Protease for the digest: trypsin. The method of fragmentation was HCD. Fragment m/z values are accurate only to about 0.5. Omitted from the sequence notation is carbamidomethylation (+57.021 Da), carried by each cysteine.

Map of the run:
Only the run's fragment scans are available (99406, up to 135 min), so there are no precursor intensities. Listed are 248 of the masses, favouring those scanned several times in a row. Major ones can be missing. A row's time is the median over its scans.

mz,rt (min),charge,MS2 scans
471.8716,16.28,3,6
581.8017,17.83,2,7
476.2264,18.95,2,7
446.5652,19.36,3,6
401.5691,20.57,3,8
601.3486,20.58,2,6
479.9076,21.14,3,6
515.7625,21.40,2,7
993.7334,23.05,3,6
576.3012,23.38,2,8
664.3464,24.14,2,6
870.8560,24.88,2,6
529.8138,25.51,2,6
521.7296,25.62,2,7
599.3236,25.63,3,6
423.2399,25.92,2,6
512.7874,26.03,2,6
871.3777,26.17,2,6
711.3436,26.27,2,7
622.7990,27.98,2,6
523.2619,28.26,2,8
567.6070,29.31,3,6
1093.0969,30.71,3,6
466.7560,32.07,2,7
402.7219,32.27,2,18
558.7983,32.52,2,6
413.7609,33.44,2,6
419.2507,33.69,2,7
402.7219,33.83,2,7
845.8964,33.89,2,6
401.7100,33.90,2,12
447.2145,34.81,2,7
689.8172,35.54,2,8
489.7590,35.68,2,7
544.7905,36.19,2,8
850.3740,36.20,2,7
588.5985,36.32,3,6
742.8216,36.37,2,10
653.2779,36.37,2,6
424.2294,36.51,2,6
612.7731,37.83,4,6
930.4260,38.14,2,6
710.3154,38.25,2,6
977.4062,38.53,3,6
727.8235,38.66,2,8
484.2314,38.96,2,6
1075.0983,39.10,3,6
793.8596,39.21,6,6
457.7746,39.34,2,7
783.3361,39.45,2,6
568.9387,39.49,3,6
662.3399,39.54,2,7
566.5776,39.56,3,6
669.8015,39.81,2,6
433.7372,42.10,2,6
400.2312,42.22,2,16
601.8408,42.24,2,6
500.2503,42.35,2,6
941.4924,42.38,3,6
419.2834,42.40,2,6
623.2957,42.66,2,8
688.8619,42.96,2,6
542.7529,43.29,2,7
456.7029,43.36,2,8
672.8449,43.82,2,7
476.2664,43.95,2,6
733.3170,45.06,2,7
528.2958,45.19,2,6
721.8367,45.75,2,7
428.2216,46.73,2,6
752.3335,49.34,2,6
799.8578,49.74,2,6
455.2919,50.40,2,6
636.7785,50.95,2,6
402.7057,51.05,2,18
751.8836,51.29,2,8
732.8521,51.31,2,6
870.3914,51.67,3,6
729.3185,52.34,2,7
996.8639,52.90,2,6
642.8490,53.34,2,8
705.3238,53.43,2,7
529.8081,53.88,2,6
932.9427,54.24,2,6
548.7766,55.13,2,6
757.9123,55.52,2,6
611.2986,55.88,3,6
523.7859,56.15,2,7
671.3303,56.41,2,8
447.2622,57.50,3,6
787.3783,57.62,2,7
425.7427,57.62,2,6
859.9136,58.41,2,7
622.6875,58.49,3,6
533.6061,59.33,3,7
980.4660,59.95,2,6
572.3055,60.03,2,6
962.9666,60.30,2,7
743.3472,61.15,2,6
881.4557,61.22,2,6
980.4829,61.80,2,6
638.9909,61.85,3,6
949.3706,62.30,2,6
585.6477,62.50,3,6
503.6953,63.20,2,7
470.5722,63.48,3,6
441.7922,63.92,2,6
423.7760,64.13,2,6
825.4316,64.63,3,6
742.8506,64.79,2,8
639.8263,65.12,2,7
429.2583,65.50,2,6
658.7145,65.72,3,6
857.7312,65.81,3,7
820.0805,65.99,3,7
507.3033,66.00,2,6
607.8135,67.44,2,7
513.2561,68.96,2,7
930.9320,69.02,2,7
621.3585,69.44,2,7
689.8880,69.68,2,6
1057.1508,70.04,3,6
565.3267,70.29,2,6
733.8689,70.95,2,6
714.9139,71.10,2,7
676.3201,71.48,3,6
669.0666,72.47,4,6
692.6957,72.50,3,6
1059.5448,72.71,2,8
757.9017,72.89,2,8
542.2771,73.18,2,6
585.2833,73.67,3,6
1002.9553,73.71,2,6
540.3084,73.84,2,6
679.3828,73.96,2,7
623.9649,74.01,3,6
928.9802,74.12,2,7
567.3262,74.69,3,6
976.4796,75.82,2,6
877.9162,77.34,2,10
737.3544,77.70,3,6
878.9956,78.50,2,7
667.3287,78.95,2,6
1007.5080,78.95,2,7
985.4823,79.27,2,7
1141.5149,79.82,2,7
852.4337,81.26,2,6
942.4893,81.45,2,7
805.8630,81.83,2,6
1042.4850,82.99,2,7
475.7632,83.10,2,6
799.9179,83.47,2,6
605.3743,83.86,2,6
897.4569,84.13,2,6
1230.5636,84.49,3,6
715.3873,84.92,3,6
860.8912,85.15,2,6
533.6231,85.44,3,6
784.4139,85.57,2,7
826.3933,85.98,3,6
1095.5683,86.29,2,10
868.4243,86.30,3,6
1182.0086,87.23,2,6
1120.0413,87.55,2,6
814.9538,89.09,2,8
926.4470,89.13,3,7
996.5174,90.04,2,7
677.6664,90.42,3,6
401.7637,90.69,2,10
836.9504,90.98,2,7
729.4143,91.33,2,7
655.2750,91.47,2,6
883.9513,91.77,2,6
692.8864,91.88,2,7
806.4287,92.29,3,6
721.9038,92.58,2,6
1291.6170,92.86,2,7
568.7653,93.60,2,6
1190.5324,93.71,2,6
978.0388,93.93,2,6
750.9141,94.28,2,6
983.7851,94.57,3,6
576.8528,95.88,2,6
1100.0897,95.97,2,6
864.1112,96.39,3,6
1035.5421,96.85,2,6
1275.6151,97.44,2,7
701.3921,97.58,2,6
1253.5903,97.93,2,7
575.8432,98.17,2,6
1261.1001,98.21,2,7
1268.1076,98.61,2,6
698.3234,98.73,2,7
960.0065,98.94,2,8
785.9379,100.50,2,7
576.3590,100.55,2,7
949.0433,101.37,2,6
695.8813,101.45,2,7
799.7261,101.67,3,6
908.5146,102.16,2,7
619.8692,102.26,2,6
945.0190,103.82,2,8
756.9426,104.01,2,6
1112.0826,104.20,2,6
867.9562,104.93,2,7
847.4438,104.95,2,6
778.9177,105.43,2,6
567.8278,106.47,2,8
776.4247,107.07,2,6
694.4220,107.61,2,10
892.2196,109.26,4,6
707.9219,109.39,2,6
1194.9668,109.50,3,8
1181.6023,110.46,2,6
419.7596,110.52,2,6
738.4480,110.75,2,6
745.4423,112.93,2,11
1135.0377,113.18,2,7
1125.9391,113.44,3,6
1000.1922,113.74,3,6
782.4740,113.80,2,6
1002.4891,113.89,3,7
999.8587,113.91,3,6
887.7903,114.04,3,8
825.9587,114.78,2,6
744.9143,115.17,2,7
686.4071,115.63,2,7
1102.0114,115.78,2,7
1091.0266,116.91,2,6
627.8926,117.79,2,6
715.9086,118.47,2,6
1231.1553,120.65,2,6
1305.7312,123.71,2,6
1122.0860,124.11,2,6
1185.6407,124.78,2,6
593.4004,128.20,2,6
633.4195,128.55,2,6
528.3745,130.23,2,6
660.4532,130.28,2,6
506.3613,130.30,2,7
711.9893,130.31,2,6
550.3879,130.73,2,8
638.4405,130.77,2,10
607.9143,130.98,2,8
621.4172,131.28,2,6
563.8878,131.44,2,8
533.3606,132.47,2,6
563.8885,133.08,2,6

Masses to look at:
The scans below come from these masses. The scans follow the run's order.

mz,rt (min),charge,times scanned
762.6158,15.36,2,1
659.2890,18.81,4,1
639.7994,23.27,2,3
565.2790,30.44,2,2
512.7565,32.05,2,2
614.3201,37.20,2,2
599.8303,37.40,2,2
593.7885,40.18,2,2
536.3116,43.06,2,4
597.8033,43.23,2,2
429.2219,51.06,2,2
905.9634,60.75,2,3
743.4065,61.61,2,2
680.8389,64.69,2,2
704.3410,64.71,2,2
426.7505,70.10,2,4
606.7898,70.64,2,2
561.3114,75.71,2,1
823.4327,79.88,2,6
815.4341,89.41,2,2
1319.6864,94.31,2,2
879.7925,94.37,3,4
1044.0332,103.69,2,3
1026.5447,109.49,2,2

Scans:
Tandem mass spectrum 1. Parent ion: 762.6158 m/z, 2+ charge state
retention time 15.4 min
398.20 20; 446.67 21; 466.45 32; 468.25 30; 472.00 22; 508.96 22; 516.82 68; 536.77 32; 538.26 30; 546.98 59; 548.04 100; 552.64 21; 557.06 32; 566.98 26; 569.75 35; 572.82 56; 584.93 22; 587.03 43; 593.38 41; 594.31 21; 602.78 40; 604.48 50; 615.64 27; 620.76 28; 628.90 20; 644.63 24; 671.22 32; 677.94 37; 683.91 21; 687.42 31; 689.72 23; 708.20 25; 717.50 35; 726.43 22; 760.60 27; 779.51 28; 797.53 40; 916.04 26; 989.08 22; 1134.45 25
Call: unassigned

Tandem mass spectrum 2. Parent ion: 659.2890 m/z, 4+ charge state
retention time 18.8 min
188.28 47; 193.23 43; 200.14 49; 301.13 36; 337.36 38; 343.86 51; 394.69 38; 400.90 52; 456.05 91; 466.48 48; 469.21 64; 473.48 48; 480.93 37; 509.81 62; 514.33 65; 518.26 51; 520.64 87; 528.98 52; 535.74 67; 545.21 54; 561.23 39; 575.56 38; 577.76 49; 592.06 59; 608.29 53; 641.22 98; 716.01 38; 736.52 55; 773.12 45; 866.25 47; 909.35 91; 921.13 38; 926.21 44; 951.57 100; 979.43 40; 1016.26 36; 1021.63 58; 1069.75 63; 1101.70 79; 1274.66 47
Call: none found

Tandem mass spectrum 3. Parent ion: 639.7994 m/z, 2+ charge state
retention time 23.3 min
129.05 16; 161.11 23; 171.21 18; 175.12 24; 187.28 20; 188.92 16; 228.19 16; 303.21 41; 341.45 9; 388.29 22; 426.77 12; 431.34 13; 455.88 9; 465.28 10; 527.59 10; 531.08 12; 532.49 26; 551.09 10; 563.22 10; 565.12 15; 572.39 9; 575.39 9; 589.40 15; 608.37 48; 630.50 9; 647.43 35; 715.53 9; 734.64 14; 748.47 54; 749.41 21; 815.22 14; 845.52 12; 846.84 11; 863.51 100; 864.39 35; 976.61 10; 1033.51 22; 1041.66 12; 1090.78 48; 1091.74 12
Call: TSGGIDTDTGAQR
Estimated confidence: 99%
Peaks accounted for: 175.12: y1, 431.34: y4, 532.49: y5, 647.43: y6, 748.47: y7, 863.51: y8, 1033.51: y10, 1090.78: y11, 589.40: y12++, 845.52: y8-H2O, 171.21: b2-H2O, 228.19: b3-H2O, 161.11: a2, 388.29: a5, 303.21: y2 or b4, 976.61: y9 or b11, 749.41: y7 isotope, 864.39: y8 isotope, 1091.74: y11 isotope

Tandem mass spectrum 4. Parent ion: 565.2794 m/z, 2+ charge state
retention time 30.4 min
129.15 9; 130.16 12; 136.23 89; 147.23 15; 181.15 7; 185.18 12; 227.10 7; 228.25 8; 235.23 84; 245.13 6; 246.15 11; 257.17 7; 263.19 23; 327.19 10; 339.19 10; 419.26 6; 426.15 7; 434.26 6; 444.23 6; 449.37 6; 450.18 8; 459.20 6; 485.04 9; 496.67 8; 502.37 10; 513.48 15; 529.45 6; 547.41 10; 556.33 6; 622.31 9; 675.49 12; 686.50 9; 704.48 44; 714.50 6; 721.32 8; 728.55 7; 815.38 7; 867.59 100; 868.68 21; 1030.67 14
Call: VYYSDQQVK
Estimated confidence: 99%
Peaks accounted for: 147.23: y1, 246.15: y2, 502.37: y4, 704.48: y6, 867.59: y7, 434.26: y7++, 1030.67: y8, 263.19: b2, 426.15: b3, 513.48: b4, 129.15: y1-H2O, 130.16: y1-NH3, 228.25: y2-H2O, 686.50: y6-H2O, 245.13: b2-H2O, 235.23: a2, 728.55: a6, 556.33: precursor-H2O++, 136.23: Y immonium, 868.68: y7 isotope

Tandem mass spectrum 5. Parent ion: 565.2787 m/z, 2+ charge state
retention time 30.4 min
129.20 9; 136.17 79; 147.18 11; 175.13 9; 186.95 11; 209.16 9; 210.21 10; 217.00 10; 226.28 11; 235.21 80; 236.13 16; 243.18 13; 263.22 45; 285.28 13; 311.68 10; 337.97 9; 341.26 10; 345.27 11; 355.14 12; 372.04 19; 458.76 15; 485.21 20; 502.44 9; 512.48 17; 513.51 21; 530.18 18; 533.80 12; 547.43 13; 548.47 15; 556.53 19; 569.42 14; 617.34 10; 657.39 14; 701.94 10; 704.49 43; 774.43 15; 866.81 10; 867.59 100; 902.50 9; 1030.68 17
Same precursor as scan 4 and at about the same time. The peaks in common include that scan's b2, b4, y1, y4, y6, y7 and y8.
Call: VYYSDQQVK
Estimated confidence: 99%
Peaks accounted for: 147.18: y1, 502.44: y4, 617.34: y5, 704.49: y6, 867.59: y7, 1030.68: y8, 263.22: b2, 513.51: b4, 129.20: y1-H2O, 235.21: a2, 556.53: precursor-H2O++, 136.17: Y immonium

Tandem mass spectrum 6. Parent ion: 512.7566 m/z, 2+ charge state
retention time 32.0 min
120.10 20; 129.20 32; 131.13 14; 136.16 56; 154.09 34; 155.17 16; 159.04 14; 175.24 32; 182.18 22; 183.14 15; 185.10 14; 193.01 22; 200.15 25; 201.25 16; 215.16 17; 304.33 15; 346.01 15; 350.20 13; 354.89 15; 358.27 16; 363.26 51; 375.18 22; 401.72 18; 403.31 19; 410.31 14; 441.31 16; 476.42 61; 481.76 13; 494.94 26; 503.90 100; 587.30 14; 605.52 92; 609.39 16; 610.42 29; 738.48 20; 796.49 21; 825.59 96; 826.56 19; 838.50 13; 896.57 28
Call: QAGYEISTR
Estimated confidence: 99%
Peaks accounted for: 175.24: y1, 363.26: y3, 476.42: y4, 605.52: y5, 825.59: y7, 896.57: y8, 200.15: b2, 182.18: b2-H2O, 403.31: b4-NH3, 503.90: precursor-H2O++, 136.16: Y immonium, 826.56: y7 isotope

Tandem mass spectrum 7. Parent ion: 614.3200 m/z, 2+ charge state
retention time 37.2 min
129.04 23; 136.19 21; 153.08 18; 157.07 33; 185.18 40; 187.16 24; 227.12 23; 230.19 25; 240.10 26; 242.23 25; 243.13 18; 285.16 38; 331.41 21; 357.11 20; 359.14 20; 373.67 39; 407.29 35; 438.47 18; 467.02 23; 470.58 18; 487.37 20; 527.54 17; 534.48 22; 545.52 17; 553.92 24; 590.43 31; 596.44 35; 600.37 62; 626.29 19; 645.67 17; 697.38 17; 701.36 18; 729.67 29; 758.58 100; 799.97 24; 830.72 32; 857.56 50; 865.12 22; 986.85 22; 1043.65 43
Call: ALGEVGTPQEAR
Estimated confidence: 99%
Peaks accounted for: 600.37: y5, 701.36: y6, 758.58: y7, 857.56: y8, 1043.65: y10, 185.18: b2, 242.23: b3

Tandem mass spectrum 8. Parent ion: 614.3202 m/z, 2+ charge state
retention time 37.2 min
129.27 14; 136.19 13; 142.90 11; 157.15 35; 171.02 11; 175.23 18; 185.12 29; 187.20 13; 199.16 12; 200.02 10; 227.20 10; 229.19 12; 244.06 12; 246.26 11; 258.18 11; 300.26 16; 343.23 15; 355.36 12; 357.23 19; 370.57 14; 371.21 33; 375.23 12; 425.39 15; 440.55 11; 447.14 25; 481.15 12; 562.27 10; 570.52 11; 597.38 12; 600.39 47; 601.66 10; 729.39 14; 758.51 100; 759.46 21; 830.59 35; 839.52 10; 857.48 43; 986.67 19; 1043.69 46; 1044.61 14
Same precursor as scan 7 and at about the same time. The peaks in common include that scan's b2, y5, y7, y8 and y10.
Call: ALGEVGTPQEAR
Estimated confidence: 99%
Peaks accounted for: 175.23: y1, 246.26: y2, 375.23: y3, 600.39: y5, 758.51: y7, 857.48: y8, 986.67: y9, 1043.69: y10, 185.12: b2, 371.21: b4, 229.19: y2-NH3, 357.23: y3-H2O, 839.52: y8-H2O, 343.23: a4, 157.15: a2 or y1-H2O, 759.46: y7 isotope, 1044.61: y10 isotope

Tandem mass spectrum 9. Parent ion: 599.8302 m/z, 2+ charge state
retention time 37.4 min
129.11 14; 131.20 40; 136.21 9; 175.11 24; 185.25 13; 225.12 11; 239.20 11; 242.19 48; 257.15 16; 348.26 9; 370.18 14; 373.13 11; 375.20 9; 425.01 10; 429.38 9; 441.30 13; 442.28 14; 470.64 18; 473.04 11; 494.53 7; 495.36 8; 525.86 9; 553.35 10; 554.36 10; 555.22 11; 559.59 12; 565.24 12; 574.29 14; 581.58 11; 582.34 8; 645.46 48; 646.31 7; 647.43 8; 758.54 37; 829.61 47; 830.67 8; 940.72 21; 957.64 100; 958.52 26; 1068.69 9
Call: LQQALAQAAER
Estimated confidence: 99%
Peaks accounted for: 175.11: y1, 375.20: y3, 574.29: y5, 645.46: y6, 758.54: y7, 829.61: y8, 957.64: y9, 242.19: b2, 370.18: b3, 441.30: b4, 554.36: b5, 429.38: y4-NH3, 1068.69: y10-NH3, 225.12: b2-NH3, 646.31: y6 isotope, 830.67: y8 isotope, 958.52: y9 isotope

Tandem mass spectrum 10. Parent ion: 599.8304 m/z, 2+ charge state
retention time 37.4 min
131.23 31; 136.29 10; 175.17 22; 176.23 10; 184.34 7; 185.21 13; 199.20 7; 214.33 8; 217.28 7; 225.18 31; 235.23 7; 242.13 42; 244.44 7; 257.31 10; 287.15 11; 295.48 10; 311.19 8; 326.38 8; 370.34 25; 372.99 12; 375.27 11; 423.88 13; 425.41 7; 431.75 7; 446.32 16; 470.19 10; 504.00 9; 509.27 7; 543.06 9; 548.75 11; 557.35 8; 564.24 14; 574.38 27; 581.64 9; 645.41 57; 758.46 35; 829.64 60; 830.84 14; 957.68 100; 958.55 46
Same precursor as scan 9 and at about the same time. Recurring here: scan 9's b3, y1, y3, y5, y6, y7, y8 and y9.
Call: LQQALAQAAER
Estimated confidence: 99%
Peaks accounted for: 175.17: y1, 375.27: y3, 446.32: y4, 574.38: y5, 645.41: y6, 758.46: y7, 829.64: y8, 957.68: y9, 242.13: b2, 370.34: b3, 287.15: y2-NH3, 557.35: y5-NH3, 225.18: b2-NH3, 214.33: a2, 830.84: y8 isotope, 958.55: y9 isotope

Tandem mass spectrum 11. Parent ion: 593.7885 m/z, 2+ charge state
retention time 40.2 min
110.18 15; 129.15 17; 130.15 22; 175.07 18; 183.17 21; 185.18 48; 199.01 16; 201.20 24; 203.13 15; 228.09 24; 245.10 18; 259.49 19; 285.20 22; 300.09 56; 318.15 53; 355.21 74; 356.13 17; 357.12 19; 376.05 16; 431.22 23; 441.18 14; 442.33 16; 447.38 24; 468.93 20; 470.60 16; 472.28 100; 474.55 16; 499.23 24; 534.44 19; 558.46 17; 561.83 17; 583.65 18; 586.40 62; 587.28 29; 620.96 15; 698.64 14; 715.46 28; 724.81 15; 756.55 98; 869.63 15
Call: DSDLGLNPNNK
Estimated confidence: 99%
Peaks accounted for: 472.28: y4, 586.40: y5, 756.55: y7, 869.63: y8, 203.13: b2, 318.15: b3, 431.22: b4, 715.46: b7, 129.15: y1-H2O, 130.15: y1-NH3, 185.18: b2-H2O, 300.09: b3-H2O, 175.07: a2, 587.28: y5 isotope

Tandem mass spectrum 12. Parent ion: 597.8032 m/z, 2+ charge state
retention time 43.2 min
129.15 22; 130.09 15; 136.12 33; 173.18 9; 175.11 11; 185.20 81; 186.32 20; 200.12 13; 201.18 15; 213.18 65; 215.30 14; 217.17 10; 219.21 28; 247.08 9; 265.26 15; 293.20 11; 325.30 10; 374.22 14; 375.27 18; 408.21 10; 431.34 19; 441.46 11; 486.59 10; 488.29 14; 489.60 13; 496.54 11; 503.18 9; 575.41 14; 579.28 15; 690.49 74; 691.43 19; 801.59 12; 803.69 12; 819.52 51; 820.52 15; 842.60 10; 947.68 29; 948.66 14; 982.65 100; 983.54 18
Call: VLYEDSGNIGK
Estimated confidence: 99%
Peaks accounted for: 431.34: y4, 488.29: y5, 575.41: y6, 690.49: y7, 819.52: y8, 982.65: y9, 213.18: b2, 129.15: y1-H2O, 185.20: a2, 136.12: Y immonium, 691.43: y7 isotope, 820.52: y8 isotope, 983.54: y9 isotope

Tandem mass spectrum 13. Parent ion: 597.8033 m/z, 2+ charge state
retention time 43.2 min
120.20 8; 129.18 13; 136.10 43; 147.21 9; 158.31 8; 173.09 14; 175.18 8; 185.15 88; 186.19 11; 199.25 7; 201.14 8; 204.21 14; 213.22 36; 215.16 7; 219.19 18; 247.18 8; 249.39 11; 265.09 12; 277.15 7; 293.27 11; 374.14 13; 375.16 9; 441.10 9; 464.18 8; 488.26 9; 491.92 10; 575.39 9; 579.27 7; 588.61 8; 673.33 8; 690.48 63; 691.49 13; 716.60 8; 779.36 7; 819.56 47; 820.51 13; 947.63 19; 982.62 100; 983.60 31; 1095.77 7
Same precursor as scan 12 and at about the same time. Recurring here: that scan's b2, y5, y6, y7, y8 and y9.
Call: VLYEDSGNIGK
Estimated confidence: 99%
Peaks accounted for: 147.21: y1, 204.21: y2, 488.26: y5, 575.39: y6, 690.48: y7, 819.56: y8, 982.62: y9, 491.92: y9++, 1095.77: y10, 213.22: b2, 129.18: y1-H2O, 673.33: y7-NH3, 185.15: a2, 136.10: Y immonium, 691.49: y7 isotope, 820.51: y8 isotope, 983.60: y9 isotope

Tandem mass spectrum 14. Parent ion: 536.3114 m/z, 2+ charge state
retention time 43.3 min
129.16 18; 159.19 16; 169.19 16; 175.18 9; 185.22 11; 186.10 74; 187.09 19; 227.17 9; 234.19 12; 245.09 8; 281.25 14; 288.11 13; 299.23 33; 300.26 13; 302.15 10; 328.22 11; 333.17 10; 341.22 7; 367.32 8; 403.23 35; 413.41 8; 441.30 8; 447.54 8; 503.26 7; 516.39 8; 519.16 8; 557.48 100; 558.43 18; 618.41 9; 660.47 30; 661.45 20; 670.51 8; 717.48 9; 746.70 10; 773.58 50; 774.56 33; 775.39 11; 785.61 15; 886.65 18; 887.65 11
Call: GQILGGNVVSK
Estimated confidence: 99%
Peaks accounted for: 234.19: y2, 333.17: y3, 302.15: y6++, 660.47: y7, 773.58: y8, 886.65: y9, 186.10: b2, 299.23: b3, 129.16: y1-H2O, 169.19: b2-NH3, 281.25: b3-H2O, 441.30: a5, 774.56: y8 isotope, 887.65: y9 isotope

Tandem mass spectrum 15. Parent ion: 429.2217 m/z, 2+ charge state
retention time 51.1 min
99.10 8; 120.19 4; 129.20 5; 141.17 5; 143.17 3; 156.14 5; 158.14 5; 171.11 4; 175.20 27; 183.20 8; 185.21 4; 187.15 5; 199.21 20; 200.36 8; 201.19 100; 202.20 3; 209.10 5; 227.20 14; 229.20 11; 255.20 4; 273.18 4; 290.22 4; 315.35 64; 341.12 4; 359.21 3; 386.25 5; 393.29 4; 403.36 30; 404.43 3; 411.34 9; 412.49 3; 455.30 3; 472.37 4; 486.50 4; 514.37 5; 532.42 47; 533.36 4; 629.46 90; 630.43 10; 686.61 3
Call: DLPELDR
Estimated confidence: 85%
Could also be: something unlisted, 15%
Peaks accounted for: 175.20: y1, 290.22: y2, 403.36: y3, 532.42: y4, 629.46: y5, 315.35: y5++, 229.20: b2, 455.30: b4, 158.14: y1-NH3, 273.18: y2-NH3, 386.25: y3-NH3, 514.37: y4-H2O, 201.19: a2, 404.43: y3 isotope, 533.36: y4 isotope, 630.43: y5 isotope

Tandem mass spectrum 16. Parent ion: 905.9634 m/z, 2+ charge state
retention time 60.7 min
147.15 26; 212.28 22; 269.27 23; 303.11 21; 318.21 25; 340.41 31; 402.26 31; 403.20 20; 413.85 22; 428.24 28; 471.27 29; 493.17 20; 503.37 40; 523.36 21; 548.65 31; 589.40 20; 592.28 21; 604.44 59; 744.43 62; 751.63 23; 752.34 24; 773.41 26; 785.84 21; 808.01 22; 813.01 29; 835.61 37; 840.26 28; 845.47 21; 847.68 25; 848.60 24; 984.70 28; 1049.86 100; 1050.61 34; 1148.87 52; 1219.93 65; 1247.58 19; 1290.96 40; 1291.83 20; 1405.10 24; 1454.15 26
Call: AGAGTYAAVTTGSVGTDAIK
Estimated confidence: 90%
Peaks accounted for: 147.15: y1, 604.44: y6, 847.68: y9, 1049.86: y11, 1148.87: y12, 1219.93: y13, 1290.96: y14, 1454.15: y15, 592.28: b7, 340.41: b5-H2O, 503.37: b6-H2O, 744.43: b9-H2O, 845.47: b10-H2O, 1291.83: y14 isotope

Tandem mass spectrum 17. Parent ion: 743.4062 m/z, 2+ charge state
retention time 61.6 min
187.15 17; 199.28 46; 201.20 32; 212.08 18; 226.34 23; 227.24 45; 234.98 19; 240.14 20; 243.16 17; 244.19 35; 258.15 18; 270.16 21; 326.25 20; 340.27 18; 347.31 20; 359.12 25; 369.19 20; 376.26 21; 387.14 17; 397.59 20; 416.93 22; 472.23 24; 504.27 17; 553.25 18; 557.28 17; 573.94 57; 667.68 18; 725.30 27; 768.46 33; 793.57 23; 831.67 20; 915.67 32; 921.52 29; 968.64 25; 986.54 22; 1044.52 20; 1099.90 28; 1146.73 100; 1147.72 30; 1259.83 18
Call: LIIPQQEAYSPAR
Estimated confidence: 90%
Peaks accounted for: 793.57: y7, 397.59: y7++, 921.52: y8, 1146.73: y10, 573.94: y10++, 1259.83: y11, 227.24: b2, 340.27: b3, 326.25: y3-NH3, 199.28: a2, 1147.72: y10 isotope

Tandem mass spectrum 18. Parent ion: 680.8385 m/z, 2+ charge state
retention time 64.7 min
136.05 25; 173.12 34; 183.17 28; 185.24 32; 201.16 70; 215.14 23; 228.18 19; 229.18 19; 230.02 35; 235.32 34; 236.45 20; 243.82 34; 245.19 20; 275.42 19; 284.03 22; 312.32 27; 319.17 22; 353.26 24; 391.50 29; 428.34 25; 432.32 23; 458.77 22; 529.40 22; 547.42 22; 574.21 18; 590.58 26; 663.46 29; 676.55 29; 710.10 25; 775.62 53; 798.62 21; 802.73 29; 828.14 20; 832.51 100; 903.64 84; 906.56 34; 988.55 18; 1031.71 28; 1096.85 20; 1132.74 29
Call: DLTQAGVEDLSGR
Estimated confidence: 99%
Peaks accounted for: 319.17: y3, 432.32: y4, 547.42: y5, 676.55: y6, 775.62: y7, 832.51: y8, 903.64: y9, 1031.71: y10, 1132.74: y11, 229.18: b2, 529.40: b5, 312.32: b3-H2O, 201.16: a2

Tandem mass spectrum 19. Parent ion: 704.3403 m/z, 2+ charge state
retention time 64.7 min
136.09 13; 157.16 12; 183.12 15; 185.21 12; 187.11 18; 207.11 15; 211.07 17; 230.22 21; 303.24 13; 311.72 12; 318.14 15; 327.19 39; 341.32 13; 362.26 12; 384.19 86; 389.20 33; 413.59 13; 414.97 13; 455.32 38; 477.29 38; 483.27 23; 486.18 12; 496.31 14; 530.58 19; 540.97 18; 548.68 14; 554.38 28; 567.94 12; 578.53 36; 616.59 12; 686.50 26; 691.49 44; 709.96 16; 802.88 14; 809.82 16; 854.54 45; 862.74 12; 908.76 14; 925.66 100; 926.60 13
Call: (pyro)-QGTGGVAYITDSGAK
Estimated confidence: 99%
Peaks accounted for: 362.26: y4, 477.29: y5, 578.53: y6, 691.49: y7, 854.54: y8, 925.66: y9, 327.19: b4, 384.19: b5, 483.27: b6, 554.38: b7, 455.32: a6, 136.09: Y immonium, 926.60: y9 isotope

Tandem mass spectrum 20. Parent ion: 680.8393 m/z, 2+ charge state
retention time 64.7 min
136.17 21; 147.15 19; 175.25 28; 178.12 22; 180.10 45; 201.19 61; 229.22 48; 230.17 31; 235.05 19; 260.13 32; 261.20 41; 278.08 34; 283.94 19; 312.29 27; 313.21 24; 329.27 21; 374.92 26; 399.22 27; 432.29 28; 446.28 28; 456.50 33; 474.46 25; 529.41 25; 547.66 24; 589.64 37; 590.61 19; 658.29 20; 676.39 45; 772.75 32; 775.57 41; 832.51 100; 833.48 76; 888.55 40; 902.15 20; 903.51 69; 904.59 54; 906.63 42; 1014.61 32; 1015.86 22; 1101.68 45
The same precursor as scan 18 and at about the same time. Recurring here: that scan's b2, b5, y4, y6, y7, y8 and y9.
Call: DLTQAGVEDLSGR
Estimated confidence: 99%
Peaks accounted for: 175.25: y1, 432.29: y4, 676.39: y6, 775.57: y7, 832.51: y8, 903.51: y9, 229.22: b2, 529.41: b5, 312.29: b3-H2O, 201.19: a2

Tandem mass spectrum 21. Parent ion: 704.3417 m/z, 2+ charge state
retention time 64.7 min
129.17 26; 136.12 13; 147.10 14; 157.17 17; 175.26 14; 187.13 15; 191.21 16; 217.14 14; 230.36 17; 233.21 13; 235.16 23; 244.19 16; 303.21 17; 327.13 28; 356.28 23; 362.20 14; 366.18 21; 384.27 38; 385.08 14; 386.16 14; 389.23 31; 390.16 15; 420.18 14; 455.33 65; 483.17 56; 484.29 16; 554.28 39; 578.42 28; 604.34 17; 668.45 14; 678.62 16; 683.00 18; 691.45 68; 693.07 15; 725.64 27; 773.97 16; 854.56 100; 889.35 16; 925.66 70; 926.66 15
Same precursor as scan 19 and at about the same time. Shared peaks include scan 19's b5, b6, b7, y4, y6, y7, y8 and y9.
Call: (pyro)-QGTGGVAYITDSGAK
Estimated confidence: 99%
Peaks accounted for: 147.10: y1, 362.20: y4, 578.42: y6, 691.45: y7, 854.56: y8, 925.66: y9, 327.13: b4, 384.27: b5, 483.17: b6, 554.28: b7, 129.17: y1-H2O, 366.18: b5-H2O, 356.28: a5, 455.33: a6, 136.12: Y immonium, 385.08: b5 isotope, 484.29: b6 isotope, 926.66: y9 isotope

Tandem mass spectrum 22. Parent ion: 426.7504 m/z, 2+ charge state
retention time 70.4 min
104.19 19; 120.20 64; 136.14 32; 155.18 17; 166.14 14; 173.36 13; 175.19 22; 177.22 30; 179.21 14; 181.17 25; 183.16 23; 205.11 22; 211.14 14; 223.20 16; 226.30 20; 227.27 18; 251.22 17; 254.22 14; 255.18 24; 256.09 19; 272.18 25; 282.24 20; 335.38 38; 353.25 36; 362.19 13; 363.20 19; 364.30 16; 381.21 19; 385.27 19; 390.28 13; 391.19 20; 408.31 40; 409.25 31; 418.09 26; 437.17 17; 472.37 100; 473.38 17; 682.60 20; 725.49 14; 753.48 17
Call: VALPEPAR
Estimated confidence: 55%
Could also be: something unlisted, 45%
Peaks accounted for: 175.19: y1, 472.37: y4, 682.60: y6, 753.48: y7, 381.21: b4, 363.20: b4-H2O, 418.09: precursor-H2O++, 473.38: y4 isotope

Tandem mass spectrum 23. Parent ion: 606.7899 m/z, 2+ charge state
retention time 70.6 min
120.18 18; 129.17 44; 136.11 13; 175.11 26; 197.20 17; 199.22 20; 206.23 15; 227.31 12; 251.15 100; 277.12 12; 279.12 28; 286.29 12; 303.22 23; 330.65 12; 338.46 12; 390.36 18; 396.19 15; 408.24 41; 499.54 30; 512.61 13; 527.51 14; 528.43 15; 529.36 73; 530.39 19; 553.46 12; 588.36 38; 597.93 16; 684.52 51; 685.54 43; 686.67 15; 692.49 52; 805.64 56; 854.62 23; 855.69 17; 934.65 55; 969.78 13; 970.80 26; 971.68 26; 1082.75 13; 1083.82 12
Call: MFELYPEQR
Estimated confidence: 99%
Peaks accounted for: 175.11: y1, 303.22: y2, 529.36: y4, 692.49: y5, 805.64: y6, 934.65: y7, 279.12: b2, 408.24: b3, 684.52: b5, 286.29: y2-NH3, 390.36: b3-H2O, 251.15: a2, 597.93: precursor-H2O++, 120.18: F immonium, 136.11: Y immonium, 530.39: y4 isotope

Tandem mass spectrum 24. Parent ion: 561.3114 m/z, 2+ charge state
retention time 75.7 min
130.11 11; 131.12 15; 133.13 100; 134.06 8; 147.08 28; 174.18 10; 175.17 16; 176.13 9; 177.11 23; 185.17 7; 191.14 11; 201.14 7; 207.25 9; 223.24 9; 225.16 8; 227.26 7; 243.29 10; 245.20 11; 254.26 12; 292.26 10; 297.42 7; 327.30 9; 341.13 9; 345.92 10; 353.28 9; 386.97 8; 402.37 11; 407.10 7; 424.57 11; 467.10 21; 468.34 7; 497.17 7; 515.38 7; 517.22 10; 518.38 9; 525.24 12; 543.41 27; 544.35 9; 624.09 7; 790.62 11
Call: unidentified

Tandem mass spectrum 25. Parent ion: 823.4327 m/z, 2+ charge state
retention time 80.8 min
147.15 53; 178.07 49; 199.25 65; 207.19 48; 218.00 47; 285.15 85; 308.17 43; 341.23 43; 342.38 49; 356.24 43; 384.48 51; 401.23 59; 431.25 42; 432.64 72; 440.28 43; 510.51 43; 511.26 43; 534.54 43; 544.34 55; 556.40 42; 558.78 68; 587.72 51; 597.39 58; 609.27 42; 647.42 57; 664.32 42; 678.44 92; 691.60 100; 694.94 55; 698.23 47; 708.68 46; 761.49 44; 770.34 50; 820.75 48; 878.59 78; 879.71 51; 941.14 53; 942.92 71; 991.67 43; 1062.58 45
Call: LLDSGM(ox)AGDNVGVLLR
Estimated confidence: 90%
Peaks accounted for: 401.23: y3, 770.34: y7, 609.27: y12++, 342.38: b3, 761.49: b8, 199.25: a2

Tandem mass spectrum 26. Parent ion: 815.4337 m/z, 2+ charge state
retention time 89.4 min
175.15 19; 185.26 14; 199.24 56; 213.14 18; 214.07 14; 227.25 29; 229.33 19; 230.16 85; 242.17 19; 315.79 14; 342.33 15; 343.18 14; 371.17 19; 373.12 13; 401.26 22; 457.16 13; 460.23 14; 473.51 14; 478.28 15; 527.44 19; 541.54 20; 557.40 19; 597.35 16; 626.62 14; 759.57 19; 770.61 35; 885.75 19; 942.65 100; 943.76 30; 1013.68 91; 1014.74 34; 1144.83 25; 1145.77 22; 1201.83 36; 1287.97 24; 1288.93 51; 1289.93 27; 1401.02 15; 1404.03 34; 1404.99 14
Call: LLDSGMAGDNVGVLLR
Estimated confidence: 99%
Peaks accounted for: 175.15: y1, 557.40: y5, 770.61: y7, 885.75: y8, 942.65: y9, 1013.68: y10, 1144.83: y11, 1201.83: y12, 1288.93: y13, 1404.03: y14, 227.25: b2, 342.33: b3, 199.24: a2, 401.26: y3 or a4, 943.76: y9 isotope, 1014.74: y10 isotope, 1145.77: y11 isotope, 1289.93: y13 isotope, 1404.99: y14 isotope

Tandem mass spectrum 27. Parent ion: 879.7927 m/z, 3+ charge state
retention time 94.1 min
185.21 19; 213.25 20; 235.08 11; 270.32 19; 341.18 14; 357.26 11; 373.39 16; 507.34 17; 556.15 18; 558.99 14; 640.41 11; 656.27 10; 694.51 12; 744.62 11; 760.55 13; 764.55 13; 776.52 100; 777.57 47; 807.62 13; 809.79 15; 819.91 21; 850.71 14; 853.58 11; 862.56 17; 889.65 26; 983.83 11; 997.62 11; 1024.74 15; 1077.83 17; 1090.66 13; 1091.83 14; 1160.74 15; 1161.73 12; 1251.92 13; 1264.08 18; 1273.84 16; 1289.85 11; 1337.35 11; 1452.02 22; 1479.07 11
Call: VAVADVGTNSSHLLIAEALPGDAGGFR
Estimated confidence: 90%
Peaks accounted for: 507.34: y5, 776.52: y8, 889.65: y9, 1160.74: y12, 1273.84: y13, 862.56: y17++, 1091.83: y22++, 270.32: b3, 341.18: b4, 1251.92: b13, 853.58: y17-H2O++, 777.57: y8 isotope, 1161.73: y12 isotope

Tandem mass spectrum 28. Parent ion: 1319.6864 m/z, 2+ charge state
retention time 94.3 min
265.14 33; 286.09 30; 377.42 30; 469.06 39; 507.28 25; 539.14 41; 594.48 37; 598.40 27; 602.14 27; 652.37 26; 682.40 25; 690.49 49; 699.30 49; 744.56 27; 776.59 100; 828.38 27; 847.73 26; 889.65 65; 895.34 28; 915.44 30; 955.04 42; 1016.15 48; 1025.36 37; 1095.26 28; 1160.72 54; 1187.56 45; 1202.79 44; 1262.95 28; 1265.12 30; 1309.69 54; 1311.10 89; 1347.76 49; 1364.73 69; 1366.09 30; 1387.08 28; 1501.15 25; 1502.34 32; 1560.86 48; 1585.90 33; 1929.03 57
Call: VAVADVGTNSSHLLIAEALPGDAGGFR isolated at M+1
Estimated confidence: 60%
Could also be: something unlisted, 40%
Peaks accounted for: 507.28: y5, 776.59: y8, 889.65: y9, 1160.72: y12, 1387.08: y14, 1364.73: b14, 594.48: b7-H2O, 1309.69: precursor-H2O++

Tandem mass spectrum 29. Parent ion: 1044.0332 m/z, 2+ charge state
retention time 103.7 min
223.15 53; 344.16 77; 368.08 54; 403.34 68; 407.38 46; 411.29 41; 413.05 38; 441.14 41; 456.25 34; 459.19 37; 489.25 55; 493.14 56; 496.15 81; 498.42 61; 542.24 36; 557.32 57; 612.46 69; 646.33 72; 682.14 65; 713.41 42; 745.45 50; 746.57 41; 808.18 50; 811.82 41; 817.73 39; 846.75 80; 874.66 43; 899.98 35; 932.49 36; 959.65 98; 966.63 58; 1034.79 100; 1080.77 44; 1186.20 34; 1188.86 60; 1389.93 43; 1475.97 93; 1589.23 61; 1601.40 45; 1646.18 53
Call: GVLDGGLTDATQLTVQDLDR
Estimated confidence: 99%
Peaks accounted for: 403.34: y3, 646.33: y5, 745.45: y6, 846.75: y7, 959.65: y8, 1188.86: y10, 1475.97: y13, 1589.23: y14, 1646.18: y15, 612.46: b7, 713.41: b8

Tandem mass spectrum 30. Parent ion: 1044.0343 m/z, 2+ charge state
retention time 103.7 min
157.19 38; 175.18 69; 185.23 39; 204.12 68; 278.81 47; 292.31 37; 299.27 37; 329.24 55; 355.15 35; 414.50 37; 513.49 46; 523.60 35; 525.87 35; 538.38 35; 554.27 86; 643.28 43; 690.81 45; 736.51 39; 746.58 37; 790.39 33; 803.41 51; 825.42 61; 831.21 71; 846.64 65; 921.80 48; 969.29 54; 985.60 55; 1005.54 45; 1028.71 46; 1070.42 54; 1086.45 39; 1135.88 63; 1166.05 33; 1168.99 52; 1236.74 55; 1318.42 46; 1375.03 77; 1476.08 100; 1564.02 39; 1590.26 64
Call: GVLDGGLTDATQLTVQDLDR
Estimated confidence: 90%
Peaks accounted for: 175.18: y1, 846.64: y7, 1375.03: y12, 1476.08: y13, 157.19: b2

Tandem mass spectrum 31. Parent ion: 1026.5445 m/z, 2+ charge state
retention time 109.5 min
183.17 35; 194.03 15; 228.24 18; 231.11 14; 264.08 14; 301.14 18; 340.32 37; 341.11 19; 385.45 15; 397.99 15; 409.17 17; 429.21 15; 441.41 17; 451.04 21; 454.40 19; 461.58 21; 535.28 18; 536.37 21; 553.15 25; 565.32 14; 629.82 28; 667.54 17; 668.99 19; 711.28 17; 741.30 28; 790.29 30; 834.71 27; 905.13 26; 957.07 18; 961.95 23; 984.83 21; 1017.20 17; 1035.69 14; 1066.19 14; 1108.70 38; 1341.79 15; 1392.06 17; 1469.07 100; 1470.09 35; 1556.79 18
Call: DQPIEPDAPAAYLATLPLR isolated at M+1
Estimated confidence: 30%
Could also be: something unlisted, 70%
Peaks accounted for: 385.45: y3, 1469.07: y14, 454.40: b4, 565.32: b5-H2O, 1017.20: precursor-H2O++, 1470.09: y14 isotope

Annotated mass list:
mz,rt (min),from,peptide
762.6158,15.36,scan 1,unknown
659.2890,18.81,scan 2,unknown
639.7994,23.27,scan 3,TSGGIDTDTGAQR
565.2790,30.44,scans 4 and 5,VYYSDQQVK
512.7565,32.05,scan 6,QAGYEISTR
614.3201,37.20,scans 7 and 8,ALGEVGTPQEAR
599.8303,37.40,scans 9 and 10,LQQALAQAAER
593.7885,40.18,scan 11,DSDLGLNPNNK
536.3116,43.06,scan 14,GQILGGNVVSK
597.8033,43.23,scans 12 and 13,VLYEDSGNIGK
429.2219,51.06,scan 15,DLPELDR
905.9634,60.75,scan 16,AGAGTYAAVTTGSVGTDAIK
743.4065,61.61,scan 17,LIIPQQEAYSPAR
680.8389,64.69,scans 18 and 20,DLTQAGVEDLSGR
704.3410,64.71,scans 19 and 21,(pyro)-QGTGGVAYITDSGAK
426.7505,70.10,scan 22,VALPEPAR (uncertain)
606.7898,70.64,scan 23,MFELYPEQR
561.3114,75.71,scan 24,unknown
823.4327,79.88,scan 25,LLDSGM(ox)AGDNVGVLLR
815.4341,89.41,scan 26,LLDSGMAGDNVGVLLR
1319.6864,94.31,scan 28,VAVADVGTNSSHLLIAEALPGDAGGFR isolated at M+1 (uncertain)
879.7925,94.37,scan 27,VAVADVGTNSSHLLIAEALPGDAGGFR
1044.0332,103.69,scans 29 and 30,GVLDGGLTDATQLTVQDLDR
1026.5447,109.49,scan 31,DQPIEPDAPAAYLATLPLR isolated at M+1 (only a guess)